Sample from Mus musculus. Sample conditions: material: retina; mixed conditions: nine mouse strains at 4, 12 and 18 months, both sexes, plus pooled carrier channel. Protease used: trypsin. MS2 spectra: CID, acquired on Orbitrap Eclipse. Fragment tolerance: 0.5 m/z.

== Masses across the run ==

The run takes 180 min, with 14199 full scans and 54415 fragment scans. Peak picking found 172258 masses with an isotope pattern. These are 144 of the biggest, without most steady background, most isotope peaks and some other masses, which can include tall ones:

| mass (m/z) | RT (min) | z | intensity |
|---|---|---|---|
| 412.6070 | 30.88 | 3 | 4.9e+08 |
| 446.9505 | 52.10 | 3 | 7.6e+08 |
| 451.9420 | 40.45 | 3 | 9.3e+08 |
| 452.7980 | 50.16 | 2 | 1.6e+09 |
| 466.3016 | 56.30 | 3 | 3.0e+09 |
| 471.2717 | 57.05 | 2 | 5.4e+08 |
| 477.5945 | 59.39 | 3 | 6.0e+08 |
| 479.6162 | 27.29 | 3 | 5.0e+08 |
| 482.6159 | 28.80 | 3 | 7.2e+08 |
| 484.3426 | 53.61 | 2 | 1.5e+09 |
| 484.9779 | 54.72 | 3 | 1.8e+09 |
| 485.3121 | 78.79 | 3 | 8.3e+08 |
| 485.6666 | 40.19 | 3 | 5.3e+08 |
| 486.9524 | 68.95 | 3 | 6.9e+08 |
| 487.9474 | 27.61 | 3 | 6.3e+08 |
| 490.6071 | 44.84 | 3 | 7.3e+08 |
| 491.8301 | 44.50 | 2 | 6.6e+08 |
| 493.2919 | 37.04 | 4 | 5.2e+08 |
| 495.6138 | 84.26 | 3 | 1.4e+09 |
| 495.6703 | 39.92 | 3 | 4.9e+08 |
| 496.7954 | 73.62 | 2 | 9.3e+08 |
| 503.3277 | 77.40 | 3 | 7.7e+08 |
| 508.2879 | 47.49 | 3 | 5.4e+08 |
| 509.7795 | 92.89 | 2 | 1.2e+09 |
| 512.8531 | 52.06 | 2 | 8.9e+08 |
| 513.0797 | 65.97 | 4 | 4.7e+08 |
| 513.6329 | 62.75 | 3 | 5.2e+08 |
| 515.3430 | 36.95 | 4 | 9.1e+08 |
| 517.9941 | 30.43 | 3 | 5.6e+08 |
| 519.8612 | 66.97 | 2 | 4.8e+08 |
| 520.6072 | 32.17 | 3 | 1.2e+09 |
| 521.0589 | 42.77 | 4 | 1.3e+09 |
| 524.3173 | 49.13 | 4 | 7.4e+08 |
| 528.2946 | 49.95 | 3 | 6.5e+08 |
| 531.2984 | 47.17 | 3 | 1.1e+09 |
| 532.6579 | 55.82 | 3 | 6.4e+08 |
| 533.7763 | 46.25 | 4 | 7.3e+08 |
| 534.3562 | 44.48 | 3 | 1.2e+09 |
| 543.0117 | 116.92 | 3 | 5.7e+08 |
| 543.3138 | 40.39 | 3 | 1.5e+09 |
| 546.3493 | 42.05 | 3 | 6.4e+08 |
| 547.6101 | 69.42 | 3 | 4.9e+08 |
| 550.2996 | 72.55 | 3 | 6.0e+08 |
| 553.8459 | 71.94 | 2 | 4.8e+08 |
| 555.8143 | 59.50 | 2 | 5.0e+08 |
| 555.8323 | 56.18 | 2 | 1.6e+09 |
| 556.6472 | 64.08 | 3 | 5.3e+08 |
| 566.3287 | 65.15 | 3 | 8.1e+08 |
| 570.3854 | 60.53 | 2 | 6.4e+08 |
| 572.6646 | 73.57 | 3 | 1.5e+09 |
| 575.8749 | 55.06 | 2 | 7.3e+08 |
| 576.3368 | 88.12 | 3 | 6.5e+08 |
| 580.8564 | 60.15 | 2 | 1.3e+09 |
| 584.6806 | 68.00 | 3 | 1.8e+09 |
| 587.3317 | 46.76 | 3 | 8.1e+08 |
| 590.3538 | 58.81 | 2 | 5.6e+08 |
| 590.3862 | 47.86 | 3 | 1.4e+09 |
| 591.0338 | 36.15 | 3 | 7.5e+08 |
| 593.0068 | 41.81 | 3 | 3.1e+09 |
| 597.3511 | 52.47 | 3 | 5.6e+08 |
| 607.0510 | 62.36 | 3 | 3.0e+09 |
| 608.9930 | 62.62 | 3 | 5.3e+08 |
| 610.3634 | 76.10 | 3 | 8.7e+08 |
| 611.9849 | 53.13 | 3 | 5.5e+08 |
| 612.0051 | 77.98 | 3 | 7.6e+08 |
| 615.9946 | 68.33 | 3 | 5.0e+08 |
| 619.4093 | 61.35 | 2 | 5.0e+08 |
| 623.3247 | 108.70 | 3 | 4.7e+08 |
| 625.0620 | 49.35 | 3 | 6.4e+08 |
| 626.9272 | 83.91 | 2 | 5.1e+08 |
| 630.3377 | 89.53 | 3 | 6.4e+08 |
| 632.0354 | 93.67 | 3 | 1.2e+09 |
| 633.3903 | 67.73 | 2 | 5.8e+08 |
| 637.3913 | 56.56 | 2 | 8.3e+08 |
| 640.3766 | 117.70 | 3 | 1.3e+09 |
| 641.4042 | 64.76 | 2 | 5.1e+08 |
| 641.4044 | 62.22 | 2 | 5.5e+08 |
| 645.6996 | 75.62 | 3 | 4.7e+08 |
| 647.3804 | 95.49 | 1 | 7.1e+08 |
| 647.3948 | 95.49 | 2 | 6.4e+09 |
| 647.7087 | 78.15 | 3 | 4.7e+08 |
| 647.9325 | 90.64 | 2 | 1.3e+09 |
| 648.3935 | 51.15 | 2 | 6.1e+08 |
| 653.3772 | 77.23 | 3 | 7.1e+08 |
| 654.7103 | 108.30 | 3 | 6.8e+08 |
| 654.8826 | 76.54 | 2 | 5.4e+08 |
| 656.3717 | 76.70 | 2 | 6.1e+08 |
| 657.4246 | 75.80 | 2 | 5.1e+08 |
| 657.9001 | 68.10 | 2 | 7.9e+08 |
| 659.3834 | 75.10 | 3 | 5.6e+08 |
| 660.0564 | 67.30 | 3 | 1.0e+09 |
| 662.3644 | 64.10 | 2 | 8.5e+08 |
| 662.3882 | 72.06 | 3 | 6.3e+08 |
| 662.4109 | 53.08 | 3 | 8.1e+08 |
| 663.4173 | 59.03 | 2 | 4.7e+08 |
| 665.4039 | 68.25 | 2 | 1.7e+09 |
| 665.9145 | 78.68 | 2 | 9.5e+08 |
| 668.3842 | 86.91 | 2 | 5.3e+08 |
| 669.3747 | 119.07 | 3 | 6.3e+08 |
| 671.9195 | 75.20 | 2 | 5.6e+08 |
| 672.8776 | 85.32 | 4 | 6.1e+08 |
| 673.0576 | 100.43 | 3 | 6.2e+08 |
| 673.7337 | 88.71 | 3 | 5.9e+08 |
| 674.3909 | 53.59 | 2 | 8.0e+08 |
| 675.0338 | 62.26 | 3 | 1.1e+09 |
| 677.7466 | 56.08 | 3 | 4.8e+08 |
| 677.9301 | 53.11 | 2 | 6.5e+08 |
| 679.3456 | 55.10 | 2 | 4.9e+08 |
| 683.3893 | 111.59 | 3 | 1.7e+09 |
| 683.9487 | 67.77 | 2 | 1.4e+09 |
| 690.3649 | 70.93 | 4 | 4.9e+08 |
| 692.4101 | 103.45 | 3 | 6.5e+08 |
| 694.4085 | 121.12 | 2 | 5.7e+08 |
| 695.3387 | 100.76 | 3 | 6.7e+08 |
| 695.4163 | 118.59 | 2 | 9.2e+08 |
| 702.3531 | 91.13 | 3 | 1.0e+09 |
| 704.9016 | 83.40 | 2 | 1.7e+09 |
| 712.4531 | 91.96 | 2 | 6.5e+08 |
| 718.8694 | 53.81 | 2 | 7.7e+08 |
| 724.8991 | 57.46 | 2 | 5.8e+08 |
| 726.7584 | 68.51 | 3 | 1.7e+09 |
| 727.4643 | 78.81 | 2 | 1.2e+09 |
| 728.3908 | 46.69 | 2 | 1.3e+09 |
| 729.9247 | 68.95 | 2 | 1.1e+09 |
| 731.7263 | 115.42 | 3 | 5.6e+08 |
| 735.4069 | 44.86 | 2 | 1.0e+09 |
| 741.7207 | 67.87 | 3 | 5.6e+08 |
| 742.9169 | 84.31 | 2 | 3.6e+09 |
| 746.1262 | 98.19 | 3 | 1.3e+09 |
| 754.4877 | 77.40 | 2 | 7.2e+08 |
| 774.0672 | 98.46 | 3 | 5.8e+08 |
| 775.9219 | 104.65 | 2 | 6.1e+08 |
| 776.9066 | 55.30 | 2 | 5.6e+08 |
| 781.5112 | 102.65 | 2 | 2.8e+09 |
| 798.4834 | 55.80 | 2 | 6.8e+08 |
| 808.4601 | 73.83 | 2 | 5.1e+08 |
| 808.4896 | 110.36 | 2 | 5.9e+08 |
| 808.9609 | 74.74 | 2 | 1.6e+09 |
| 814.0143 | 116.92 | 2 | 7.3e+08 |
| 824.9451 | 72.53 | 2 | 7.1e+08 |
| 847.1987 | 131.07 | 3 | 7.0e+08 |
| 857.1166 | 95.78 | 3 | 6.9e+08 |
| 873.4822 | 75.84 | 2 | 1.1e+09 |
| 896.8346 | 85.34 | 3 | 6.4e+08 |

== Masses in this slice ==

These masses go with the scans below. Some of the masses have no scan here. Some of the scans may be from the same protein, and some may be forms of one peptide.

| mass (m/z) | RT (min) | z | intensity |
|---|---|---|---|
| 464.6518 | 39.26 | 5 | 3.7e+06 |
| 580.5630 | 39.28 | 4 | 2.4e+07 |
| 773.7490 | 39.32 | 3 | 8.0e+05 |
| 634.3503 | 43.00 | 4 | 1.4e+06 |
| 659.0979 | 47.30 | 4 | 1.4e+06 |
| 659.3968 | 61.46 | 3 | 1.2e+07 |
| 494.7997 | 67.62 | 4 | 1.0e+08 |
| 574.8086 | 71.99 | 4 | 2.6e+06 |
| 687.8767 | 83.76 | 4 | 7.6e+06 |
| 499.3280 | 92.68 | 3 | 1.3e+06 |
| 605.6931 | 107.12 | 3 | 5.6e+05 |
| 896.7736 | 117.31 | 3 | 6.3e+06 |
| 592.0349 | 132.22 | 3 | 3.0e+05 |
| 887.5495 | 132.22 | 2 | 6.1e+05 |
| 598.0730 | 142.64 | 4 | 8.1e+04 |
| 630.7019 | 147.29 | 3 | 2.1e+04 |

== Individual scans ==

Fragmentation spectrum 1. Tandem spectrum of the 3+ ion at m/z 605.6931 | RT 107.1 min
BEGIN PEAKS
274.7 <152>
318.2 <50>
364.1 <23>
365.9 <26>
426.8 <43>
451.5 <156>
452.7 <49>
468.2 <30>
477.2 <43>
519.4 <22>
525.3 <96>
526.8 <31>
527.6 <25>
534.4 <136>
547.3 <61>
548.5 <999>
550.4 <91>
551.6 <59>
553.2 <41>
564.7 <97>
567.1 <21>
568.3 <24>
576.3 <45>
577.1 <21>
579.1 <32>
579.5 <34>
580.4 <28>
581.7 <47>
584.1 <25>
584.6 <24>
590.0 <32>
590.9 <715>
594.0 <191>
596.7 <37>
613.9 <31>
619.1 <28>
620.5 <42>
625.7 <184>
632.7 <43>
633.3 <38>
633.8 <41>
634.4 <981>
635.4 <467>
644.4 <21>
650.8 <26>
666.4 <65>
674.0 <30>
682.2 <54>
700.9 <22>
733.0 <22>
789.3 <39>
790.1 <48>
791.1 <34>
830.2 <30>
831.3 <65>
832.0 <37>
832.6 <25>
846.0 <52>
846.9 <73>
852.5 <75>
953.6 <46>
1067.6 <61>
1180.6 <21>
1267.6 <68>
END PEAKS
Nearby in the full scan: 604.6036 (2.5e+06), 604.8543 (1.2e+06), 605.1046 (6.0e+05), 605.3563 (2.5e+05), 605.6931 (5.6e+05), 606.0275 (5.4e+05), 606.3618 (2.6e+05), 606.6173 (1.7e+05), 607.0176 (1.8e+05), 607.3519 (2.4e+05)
Annotation:
* 451.5 = y1
* 548.5 = y2
* 274.7 = y2++
* 635.4 = y3
* 318.2 = y3++
* 519.4 = b2
* 666.4 = b3
* 852.5 = b4
* 953.6 = b5
* 1067.6 = b6
* 534.4 = b6++
* 1180.6 = b7
* 590.9 = b7++
* 634.4 = b8++
* 525.3 = b6-H2O++
* 625.7 = b8-H2O++ or b8-NH3++
* 452.7 = y1 isotope
Best hit: [TMTpro]-TIFWTNLSPK[TMTpro] - 99%
Protein: Superoxide dismutase [Mn], mitochondrial (Sod2, P09671)

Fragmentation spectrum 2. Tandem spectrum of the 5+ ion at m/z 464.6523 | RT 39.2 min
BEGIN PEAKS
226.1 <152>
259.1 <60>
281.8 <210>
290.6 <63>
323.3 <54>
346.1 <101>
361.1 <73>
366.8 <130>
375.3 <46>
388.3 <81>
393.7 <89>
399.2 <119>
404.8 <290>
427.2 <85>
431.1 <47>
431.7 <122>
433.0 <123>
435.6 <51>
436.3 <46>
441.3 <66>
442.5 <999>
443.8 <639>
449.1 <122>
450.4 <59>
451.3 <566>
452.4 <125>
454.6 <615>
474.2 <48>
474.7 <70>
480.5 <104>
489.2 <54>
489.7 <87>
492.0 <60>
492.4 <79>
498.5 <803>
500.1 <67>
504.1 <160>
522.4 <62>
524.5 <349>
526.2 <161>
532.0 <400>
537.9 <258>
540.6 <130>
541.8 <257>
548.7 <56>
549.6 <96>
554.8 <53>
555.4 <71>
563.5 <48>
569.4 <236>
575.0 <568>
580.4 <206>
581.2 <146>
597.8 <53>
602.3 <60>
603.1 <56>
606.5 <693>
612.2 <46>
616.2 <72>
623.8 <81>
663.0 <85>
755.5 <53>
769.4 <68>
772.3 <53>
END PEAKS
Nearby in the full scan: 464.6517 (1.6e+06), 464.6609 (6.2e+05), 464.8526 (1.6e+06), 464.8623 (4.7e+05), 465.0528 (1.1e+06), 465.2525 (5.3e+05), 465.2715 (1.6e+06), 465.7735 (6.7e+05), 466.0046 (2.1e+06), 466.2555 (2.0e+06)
Annotation:
* 451.3 = y1
* 580.4 = y2
* 498.5 = y6++
* 554.8 = y7++
* 549.6 = b7++
* 366.8 = b7+++
* 606.5 = b8++
* 404.8 = b8+++
* 663.0 = b9++
* 480.5 = b10+++
* 755.5 = b11++
* 504.1 = b11+++
* 537.9 = b12+++
* 623.8 = b14+++
* 452.4 = y1 isotope
Best hit: [TMTpro]-HHAAYVNNLNATEEK[TMTpro] - 99%
Protein: Superoxide dismutase [Mn], mitochondrial (Sod2, P09671)

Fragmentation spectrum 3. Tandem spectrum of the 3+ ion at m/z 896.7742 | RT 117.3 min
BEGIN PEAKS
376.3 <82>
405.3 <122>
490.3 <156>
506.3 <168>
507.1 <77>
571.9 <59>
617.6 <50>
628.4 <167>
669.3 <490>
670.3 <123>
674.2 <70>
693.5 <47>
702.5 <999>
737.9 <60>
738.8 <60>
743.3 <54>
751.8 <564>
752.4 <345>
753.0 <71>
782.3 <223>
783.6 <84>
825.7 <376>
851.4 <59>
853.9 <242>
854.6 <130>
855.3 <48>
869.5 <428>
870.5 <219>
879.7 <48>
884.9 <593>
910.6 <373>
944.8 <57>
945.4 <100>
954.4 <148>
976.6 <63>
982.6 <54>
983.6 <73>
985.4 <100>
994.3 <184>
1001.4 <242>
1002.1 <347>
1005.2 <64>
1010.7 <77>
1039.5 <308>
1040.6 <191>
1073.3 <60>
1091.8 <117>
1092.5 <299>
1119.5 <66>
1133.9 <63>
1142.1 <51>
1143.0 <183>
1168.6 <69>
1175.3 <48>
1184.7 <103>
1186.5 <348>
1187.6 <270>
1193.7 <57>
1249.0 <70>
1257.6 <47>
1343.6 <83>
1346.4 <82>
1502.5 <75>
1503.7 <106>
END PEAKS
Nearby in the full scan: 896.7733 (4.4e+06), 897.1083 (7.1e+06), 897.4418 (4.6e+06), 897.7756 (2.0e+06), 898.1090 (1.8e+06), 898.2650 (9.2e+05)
Annotation:
* 405.3 = y3
* 506.3 = y4
* 669.3 = y5
* 782.3 = y6
* 869.5 = y7
* 982.6 = y8
* 1039.5 = y9
* 1186.5 = y10
* 945.4 = y16++
* 994.3 = y17++
* 376.3 = b1
* 490.3 = b2
* 702.5 = b10++
* 751.8 = b11++
* 825.7 = b12++
* 853.9 = b13++
* 910.6 = b14++
* 954.4 = b15++
* 1010.7 = b16++
* 1092.5 = b17++
* 1143.0 = b18++
* 1257.6 = b20++
* 851.4 = y7-H2O
* 1168.6 = y10-H2O
* 693.5 = b10-H2O++
* 507.1 = y4 isotope
* 670.3 = y5 isotope
* 870.5 = y7 isotope
* 1040.6 = y9 isotope
* 1187.6 = y10 isotope
Best hit: [TMTpro]-ANPDPNC[Carbamidomethyl]C[Carbamidomethyl]LGVFGLSLYTTER - 99%
Protein: Transformer-2 protein homolog beta (Tra2b, P62996)

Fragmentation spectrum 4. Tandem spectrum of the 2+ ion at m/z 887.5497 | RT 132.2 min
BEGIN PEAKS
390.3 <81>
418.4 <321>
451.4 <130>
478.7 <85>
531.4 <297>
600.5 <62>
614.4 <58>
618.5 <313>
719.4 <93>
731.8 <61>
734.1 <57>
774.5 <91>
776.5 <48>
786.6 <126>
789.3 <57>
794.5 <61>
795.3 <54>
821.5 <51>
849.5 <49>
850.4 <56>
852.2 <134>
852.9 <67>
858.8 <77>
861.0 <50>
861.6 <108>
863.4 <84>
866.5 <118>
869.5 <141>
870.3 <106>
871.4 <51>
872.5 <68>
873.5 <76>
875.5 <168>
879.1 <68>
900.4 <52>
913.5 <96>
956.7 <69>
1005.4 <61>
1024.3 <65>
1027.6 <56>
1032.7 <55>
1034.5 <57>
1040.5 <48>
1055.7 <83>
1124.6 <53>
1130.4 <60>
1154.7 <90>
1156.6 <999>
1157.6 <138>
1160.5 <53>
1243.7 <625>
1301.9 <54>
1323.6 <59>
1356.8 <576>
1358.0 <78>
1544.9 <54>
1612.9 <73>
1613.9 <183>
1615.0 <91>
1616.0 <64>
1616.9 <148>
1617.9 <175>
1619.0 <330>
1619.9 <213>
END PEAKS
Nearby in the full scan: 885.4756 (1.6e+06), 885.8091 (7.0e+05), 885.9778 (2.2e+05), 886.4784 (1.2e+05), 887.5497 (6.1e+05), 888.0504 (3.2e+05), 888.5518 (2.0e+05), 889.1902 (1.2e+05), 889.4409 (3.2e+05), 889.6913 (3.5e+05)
Annotation:
* 719.4 = y6
* 875.5 = y8
* 1156.6 = y11
* 1243.7 = y12
* 1356.8 = y13
* 418.4 = b1
* 531.4 = b2
* 618.5 = b3
* 786.6 = b5
* 956.7 = b7
* 1055.7 = b8
* 1154.7 = b9
* 1301.9 = b10
* 600.5 = b3-H2O
* 390.3 = a1
* 1157.6 = y11 isotope
* 1358.0 = y13 isotope
Best hit: [TMTpro]-LLSPALGVVFLNAR - 99%
Protein: Microtubule-associated protein 1S (Map1s, Q8C052)

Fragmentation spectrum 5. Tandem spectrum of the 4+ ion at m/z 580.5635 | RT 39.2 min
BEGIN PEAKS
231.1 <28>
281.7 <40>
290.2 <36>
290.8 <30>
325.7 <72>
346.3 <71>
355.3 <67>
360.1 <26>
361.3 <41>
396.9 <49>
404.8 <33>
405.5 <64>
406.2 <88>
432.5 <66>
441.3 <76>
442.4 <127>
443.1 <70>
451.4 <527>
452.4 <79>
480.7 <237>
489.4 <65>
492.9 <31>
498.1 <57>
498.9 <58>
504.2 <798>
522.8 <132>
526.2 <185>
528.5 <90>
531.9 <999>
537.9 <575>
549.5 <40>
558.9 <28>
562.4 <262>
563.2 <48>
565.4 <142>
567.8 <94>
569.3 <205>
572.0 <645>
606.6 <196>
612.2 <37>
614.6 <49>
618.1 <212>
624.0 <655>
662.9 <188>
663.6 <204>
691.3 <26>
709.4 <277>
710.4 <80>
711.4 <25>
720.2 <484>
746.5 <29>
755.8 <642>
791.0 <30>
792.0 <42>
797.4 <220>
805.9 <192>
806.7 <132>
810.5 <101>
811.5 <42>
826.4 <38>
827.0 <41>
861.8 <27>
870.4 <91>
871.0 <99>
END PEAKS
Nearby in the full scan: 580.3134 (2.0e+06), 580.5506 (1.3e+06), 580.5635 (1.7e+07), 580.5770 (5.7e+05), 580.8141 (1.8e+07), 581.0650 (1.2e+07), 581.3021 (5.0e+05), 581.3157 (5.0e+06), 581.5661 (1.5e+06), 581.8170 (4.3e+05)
Same neutral mass as scan 2, at another charge and at about the same time. The peaks in common include scan 2's b8++, b9++, b10+++, b11++, b11+++, b12+++, b14+++ and y1.
Annotation:
* 451.4 = y1
* 709.4 = y3
* 810.5 = y4
* 442.4 = b1
* 549.5 = b7++
* 606.6 = b8++
* 662.9 = b9++
* 720.2 = b10++
* 480.7 = b10+++
* 755.8 = b11++
* 504.2 = b11+++
* 805.9 = b12++
* 537.9 = b12+++
* 870.4 = b13++
* 624.0 = b14+++
* 562.4 = y2-H2O
* 452.4 = y1 isotope
* 563.2 = y2-H2O isotope
* 710.4 = y3 isotope
* 811.5 = y4 isotope
Best hit: [TMTpro]-HHAAYVNNLNATEEK[TMTpro] - 99%
Protein: Superoxide dismutase [Mn], mitochondrial (Sod2, P09671)

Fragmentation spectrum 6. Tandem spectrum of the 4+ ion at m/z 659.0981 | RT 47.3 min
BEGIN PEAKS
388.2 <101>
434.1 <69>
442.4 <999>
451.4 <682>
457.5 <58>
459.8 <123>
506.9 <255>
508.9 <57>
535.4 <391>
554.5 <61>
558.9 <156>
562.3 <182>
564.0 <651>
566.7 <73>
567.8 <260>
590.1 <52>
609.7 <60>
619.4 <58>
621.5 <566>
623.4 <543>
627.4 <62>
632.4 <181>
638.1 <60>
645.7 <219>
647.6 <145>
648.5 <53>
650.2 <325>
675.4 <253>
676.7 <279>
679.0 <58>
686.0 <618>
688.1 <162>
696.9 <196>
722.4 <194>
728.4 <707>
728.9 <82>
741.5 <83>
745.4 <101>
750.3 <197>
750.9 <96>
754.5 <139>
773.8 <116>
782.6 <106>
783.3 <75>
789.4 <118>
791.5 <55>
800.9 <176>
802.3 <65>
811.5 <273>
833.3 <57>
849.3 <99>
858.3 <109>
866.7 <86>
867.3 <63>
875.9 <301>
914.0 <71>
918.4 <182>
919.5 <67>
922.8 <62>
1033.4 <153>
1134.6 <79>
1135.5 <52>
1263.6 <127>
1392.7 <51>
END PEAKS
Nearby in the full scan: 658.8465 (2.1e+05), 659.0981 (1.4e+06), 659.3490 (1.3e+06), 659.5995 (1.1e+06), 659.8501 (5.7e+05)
Annotation:
* 451.4 = y1
* 442.4 = y2++
* 506.9 = y3++
* 535.4 = y4++
* 564.0 = y5++
* 621.5 = y6++
* 686.0 = y7++
* 750.3 = y8++
* 800.9 = y9++
* 858.3 = y10++
* 922.8 = y11++
* 434.1 = b1
* 562.3 = b2
* 675.4 = b3
* 789.4 = b4
* 918.4 = b5
* 459.8 = b5++
* 1033.4 = b6
* 1134.6 = b7
* 567.8 = b7++
* 1263.6 = b8
* 632.4 = b8++
* 1392.7 = b9
* 696.9 = b9++
* 754.5 = b10++
* 811.5 = b12++
* 875.9 = b13++
* 741.5 = y8-H2O++
* 914.0 = y11-H2O++
* 558.9 = b7-H2O++
* 623.4 = b8-H2O++
* 688.1 = b9-H2O++
* 745.4 = b10-H2O++
* 773.8 = b11-H2O++
* 802.3 = b12-H2O++
* 919.5 = b5 isotope
* 1135.5 = b7 isotope
Best hit: [TMTpro]-EQINEDTEEDGGEK[TMTpro]K[TMTpro] - 99%
Protein: High mobility group nucleosome-binding domain-containing protein 5 (Hmgn5, Q9JL35)

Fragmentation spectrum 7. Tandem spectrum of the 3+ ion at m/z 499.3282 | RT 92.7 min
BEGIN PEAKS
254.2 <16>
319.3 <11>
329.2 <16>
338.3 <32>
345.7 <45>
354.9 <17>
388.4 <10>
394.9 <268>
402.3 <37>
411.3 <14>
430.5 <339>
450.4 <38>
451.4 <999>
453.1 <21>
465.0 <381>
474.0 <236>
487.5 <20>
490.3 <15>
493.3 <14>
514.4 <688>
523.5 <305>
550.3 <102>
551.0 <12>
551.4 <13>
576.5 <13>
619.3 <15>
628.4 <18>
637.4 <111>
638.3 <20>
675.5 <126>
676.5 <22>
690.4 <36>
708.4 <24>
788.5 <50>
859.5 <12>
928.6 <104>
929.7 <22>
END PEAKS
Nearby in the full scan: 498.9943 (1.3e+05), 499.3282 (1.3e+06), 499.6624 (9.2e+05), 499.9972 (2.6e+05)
Annotation:
* 451.4 = y1
* 550.3 = y2
* 637.4 = y3
* 708.4 = y4
* 675.5 = b4
* 338.3 = b4++
* 788.5 = b5
* 394.9 = b5++
* 859.5 = b6
* 430.5 = b6++
* 474.0 = b7++
* 523.5 = b8++
* 690.4 = y4-H2O
* 345.7 = y4-H2O++
* 402.3 = y5-H2O++
* 928.6 = b7-H2O
* 465.0 = b7-H2O++
* 514.4 = b8-H2O++
* 638.3 = y3 isotope
* 676.5 = b4 isotope
* 929.7 = b7-H2O isotope
Best hit: [TMTpro]-VATVLASVK[TMTpro] - 99%
Protein: Caskin-1 (Caskin1, Q6P9K8)

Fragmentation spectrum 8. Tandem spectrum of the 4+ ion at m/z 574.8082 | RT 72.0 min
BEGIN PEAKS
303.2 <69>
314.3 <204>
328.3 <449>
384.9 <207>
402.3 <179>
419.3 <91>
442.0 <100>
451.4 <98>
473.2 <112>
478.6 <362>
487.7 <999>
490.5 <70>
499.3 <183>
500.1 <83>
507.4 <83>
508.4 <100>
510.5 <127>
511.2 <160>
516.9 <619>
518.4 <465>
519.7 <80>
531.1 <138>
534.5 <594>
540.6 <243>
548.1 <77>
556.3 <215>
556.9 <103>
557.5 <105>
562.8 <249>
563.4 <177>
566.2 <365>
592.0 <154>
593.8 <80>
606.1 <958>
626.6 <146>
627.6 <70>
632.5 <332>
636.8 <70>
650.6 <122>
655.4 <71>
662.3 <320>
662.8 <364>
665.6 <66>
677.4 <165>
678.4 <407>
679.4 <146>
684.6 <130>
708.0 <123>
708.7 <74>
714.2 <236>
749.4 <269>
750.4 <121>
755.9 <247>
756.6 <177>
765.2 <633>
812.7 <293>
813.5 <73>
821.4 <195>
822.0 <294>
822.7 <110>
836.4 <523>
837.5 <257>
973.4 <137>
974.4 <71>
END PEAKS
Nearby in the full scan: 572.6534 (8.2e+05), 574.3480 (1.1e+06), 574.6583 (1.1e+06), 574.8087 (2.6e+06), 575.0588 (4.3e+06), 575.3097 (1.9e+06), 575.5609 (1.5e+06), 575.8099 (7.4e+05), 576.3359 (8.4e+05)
Annotation:
* 303.2 = y3
* 402.3 = y4
* 678.4 = y6
* 749.4 = y7
* 836.4 = y8
* 973.4 = y9
* 650.6 = y12++
* 708.0 = y13++
* 765.2 = y14++
* 510.5 = y14+++
* 821.4 = y15++
* 419.3 = b1
* 518.4 = b2
* 655.4 = b3
* 328.3 = b3++
* 384.9 = b4++
* 442.0 = b5++
* 499.3 = b6++
* 606.1 = b8++
* 662.8 = b9++
* 516.9 = b11+++
* 540.6 = b12+++
* 632.5 = b14+++
* 665.6 = b15+++
* 487.7 = y9++ or b10+++
* 679.4 = y6 isotope
* 750.4 = y7 isotope
* 837.5 = y8 isotope
* 974.4 = y9 isotope
Best hit: [TMTpro]-NVHINDNVLHSAFEVGAR - 99%
Protein: GDP-L-fucose synthase (Gfus, P23591)

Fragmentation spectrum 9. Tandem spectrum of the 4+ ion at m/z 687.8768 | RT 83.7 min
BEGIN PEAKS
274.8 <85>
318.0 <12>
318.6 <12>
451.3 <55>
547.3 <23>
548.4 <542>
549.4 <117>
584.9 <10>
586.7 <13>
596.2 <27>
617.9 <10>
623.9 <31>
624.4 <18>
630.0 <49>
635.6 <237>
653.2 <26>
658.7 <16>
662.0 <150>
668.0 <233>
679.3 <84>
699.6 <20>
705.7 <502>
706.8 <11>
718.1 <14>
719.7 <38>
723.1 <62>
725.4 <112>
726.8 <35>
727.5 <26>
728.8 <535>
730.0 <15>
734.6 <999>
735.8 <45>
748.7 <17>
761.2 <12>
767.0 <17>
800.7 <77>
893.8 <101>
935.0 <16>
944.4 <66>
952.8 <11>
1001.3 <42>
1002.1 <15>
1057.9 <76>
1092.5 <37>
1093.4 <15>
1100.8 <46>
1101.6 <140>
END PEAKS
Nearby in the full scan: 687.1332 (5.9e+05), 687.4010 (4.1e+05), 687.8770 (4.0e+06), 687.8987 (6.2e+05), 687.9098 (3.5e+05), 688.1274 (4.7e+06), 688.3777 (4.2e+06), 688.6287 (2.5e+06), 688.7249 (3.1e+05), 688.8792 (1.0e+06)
Compared with scan 1, the neutral mass is about 933.42 Da heavier. The peaks in common include scan 1's y1, y2, y2++ and y3. Shifted by that mass, divided by the ion's charge: scan 1's b6++ to 1001.3 (b15++ here), b7++ to 1057.9 (b16++ here).
Annotation:
* 451.3 = y1
* 548.4 = y2
* 274.8 = y2++
* 635.6 = y3
* 728.8 = y17+++
* 1101.6 = b8
* 726.8 = b11++
* 800.7 = b12++
* 893.8 = b13++
* 596.2 = b13+++
* 944.4 = b14++
* 1001.3 = b15++
* 668.0 = b15+++
* 1057.9 = b16++
* 734.6 = b17+++
* 705.7 = y9++ or b16+++
* 549.4 = y2 isotope
Best hit: [TMTpro]-FNGGGHINHTIFWTNLSPK[TMTpro] - 99%
Protein: Superoxide dismutase [Mn], mitochondrial (Sod2, P09671)

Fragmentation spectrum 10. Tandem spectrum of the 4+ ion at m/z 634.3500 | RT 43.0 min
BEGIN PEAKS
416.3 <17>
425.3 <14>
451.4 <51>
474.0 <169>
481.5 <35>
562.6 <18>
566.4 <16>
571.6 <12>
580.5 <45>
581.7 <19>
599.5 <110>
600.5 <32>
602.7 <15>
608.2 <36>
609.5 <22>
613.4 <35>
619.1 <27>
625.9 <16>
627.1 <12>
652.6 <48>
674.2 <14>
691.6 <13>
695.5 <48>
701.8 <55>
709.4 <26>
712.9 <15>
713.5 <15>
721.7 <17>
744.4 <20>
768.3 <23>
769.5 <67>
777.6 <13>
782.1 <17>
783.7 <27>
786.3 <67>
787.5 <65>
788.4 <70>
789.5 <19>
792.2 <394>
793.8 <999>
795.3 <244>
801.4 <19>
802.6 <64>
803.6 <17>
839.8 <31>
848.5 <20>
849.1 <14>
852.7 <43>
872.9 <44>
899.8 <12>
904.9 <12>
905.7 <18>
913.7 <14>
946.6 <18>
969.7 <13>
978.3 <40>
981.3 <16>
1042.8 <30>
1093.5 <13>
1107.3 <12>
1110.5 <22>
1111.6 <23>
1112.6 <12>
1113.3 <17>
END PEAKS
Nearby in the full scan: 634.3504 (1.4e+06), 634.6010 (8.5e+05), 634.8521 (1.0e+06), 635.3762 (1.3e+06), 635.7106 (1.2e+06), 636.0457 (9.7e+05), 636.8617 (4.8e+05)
Annotation:
* 451.4 = y1
* 580.5 = y2
* 709.4 = y3
* 795.3 = y12++
* 852.7 = y13++
* 474.0 = b5++
* 1042.8 = b16++
* 581.7 = y2 isotope
Best hit: [TMTpro]-IRQEDGQGPRPSSIEEK[TMTpro] - 99%
Protein: Caskin-1 (Caskin1, Q6P9K8)

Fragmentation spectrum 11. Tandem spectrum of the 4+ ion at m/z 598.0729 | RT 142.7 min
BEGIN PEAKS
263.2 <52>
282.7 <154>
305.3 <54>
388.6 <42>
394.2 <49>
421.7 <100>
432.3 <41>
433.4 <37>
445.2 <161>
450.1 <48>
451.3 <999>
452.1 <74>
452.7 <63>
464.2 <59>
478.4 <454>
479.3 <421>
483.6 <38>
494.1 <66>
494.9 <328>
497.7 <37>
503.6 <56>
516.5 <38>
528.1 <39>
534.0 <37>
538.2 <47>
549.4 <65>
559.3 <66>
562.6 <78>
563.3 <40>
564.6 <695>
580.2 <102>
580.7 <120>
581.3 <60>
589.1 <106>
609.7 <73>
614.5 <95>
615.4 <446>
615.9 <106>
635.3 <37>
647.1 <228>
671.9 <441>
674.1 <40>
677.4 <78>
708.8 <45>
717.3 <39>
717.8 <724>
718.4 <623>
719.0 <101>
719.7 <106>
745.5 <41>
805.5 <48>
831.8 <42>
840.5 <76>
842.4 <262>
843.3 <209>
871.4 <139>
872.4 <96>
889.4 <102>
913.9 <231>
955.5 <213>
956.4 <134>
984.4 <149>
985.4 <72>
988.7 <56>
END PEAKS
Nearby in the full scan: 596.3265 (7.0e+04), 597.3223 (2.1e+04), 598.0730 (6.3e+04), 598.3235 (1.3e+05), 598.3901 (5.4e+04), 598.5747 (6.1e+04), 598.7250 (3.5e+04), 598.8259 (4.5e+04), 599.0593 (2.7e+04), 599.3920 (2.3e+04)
Annotation:
* 451.3 = y1
* 564.6 = y2
* 282.7 = y2++
* 717.8 = y10++
* 580.2 = b3
* 842.4 = b5
* 955.5 = b6
* 478.4 = b6++
* 913.9 = b14++
* 452.1 = y1 isotope
* 956.4 = b6 isotope
Best hit: [TMTpro]-GFAFDIPGFYDSGFLK[TMTpro] - 90%
Protein: Ribosyldihydronicotinamide dehydrogenase [quinone] (Nqo2, Q9JI75)

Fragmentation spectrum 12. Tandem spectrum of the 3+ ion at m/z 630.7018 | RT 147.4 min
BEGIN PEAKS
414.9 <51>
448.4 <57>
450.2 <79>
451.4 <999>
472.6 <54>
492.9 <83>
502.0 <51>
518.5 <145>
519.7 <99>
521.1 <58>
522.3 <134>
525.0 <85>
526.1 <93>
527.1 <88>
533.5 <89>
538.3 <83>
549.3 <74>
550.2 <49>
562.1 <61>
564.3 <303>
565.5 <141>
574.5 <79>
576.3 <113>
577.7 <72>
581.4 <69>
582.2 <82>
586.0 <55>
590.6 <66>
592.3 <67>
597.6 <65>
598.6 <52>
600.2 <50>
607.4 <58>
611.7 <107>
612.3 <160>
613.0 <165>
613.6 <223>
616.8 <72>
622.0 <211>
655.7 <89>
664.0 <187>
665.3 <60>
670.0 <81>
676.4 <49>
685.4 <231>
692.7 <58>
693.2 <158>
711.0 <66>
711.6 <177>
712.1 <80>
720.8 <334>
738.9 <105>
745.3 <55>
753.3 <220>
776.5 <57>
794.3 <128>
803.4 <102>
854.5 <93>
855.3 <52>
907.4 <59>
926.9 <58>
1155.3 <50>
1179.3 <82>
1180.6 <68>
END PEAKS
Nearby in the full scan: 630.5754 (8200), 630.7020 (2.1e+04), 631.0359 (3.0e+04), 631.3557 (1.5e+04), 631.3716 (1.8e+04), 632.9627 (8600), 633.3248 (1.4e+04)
Annotation:
* 451.4 = y1
* 564.3 = y2
* 711.6 = y3
* 753.3 = y10++
* 803.4 = y11++
* 612.3 = b6
* 854.5 = b8
* 590.6 = b11++
* 664.0 = b12++
* 720.8 = b13++
* 794.3 = y11-H2O++
* 525.0 = b10-H2O++
* 565.5 = y2 isotope
Best hit: [Acetyl]-AATVNLELDPIFLK[TMTpro] - 85%
Protein: Integrator complex subunit 12 (Ints12, Q9D168)

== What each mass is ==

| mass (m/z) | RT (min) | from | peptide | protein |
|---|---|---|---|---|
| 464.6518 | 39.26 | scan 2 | [TMTpro]-HHAAYVNNLNATEEK[TMTpro] | Sod2 |
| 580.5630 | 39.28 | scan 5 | [TMTpro]-HHAAYVNNLNATEEK[TMTpro] | Sod2 |
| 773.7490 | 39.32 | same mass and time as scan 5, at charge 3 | [TMTpro]-HHAAYVNNLNATEEK[TMTpro] | Sod2 |
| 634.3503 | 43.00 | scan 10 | [TMTpro]-IRQEDGQGPRPSSIEEK[TMTpro] | Caskin1 |
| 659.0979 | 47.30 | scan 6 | [TMTpro]-EQINEDTEEDGGEK[TMTpro]K[TMTpro] | Hmgn5 |
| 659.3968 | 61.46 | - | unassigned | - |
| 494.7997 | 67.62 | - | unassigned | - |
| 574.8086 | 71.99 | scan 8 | [TMTpro]-NVHINDNVLHSAFEVGAR | Gfus |
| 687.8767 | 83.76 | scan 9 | [TMTpro]-FNGGGHINHTIFWTNLSPK[TMTpro] | Sod2 |
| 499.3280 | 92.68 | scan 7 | [TMTpro]-VATVLASVK[TMTpro] | Caskin1 |
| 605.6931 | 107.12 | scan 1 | [TMTpro]-TIFWTNLSPK[TMTpro] | Sod2 |
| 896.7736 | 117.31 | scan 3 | [TMTpro]-ANPDPNC[Carbamidomethyl]C[Carbamidomethyl]LGVFGLSLYTTER | Tra2b |
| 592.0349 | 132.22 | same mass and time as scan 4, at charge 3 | [TMTpro]-LLSPALGVVFLNAR | Map1s |
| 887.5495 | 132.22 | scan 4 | [TMTpro]-LLSPALGVVFLNAR | Map1s |
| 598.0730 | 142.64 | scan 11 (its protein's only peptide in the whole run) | [TMTpro]-GFAFDIPGFYDSGFLK[TMTpro] | Nqo2 (rests on one peptide) |
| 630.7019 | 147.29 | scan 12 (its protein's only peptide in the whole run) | [Acetyl]-AATVNLELDPIFLK[TMTpro] | Ints12 (rests on one peptide) |

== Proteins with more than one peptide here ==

- Scans 1, 2, 5 and 9: 3 peptides of Superoxide dismutase [Mn], mitochondrial (Sod2, P09671). These scans cover residues 54-68 and 90-108 of its 222 residues.
- Scans 7 and 10: 2 peptides of Caskin-1 (Caskin1, Q6P9K8). These scans cover residues 1042-1050 and 1390-1406 of its 1431 residues.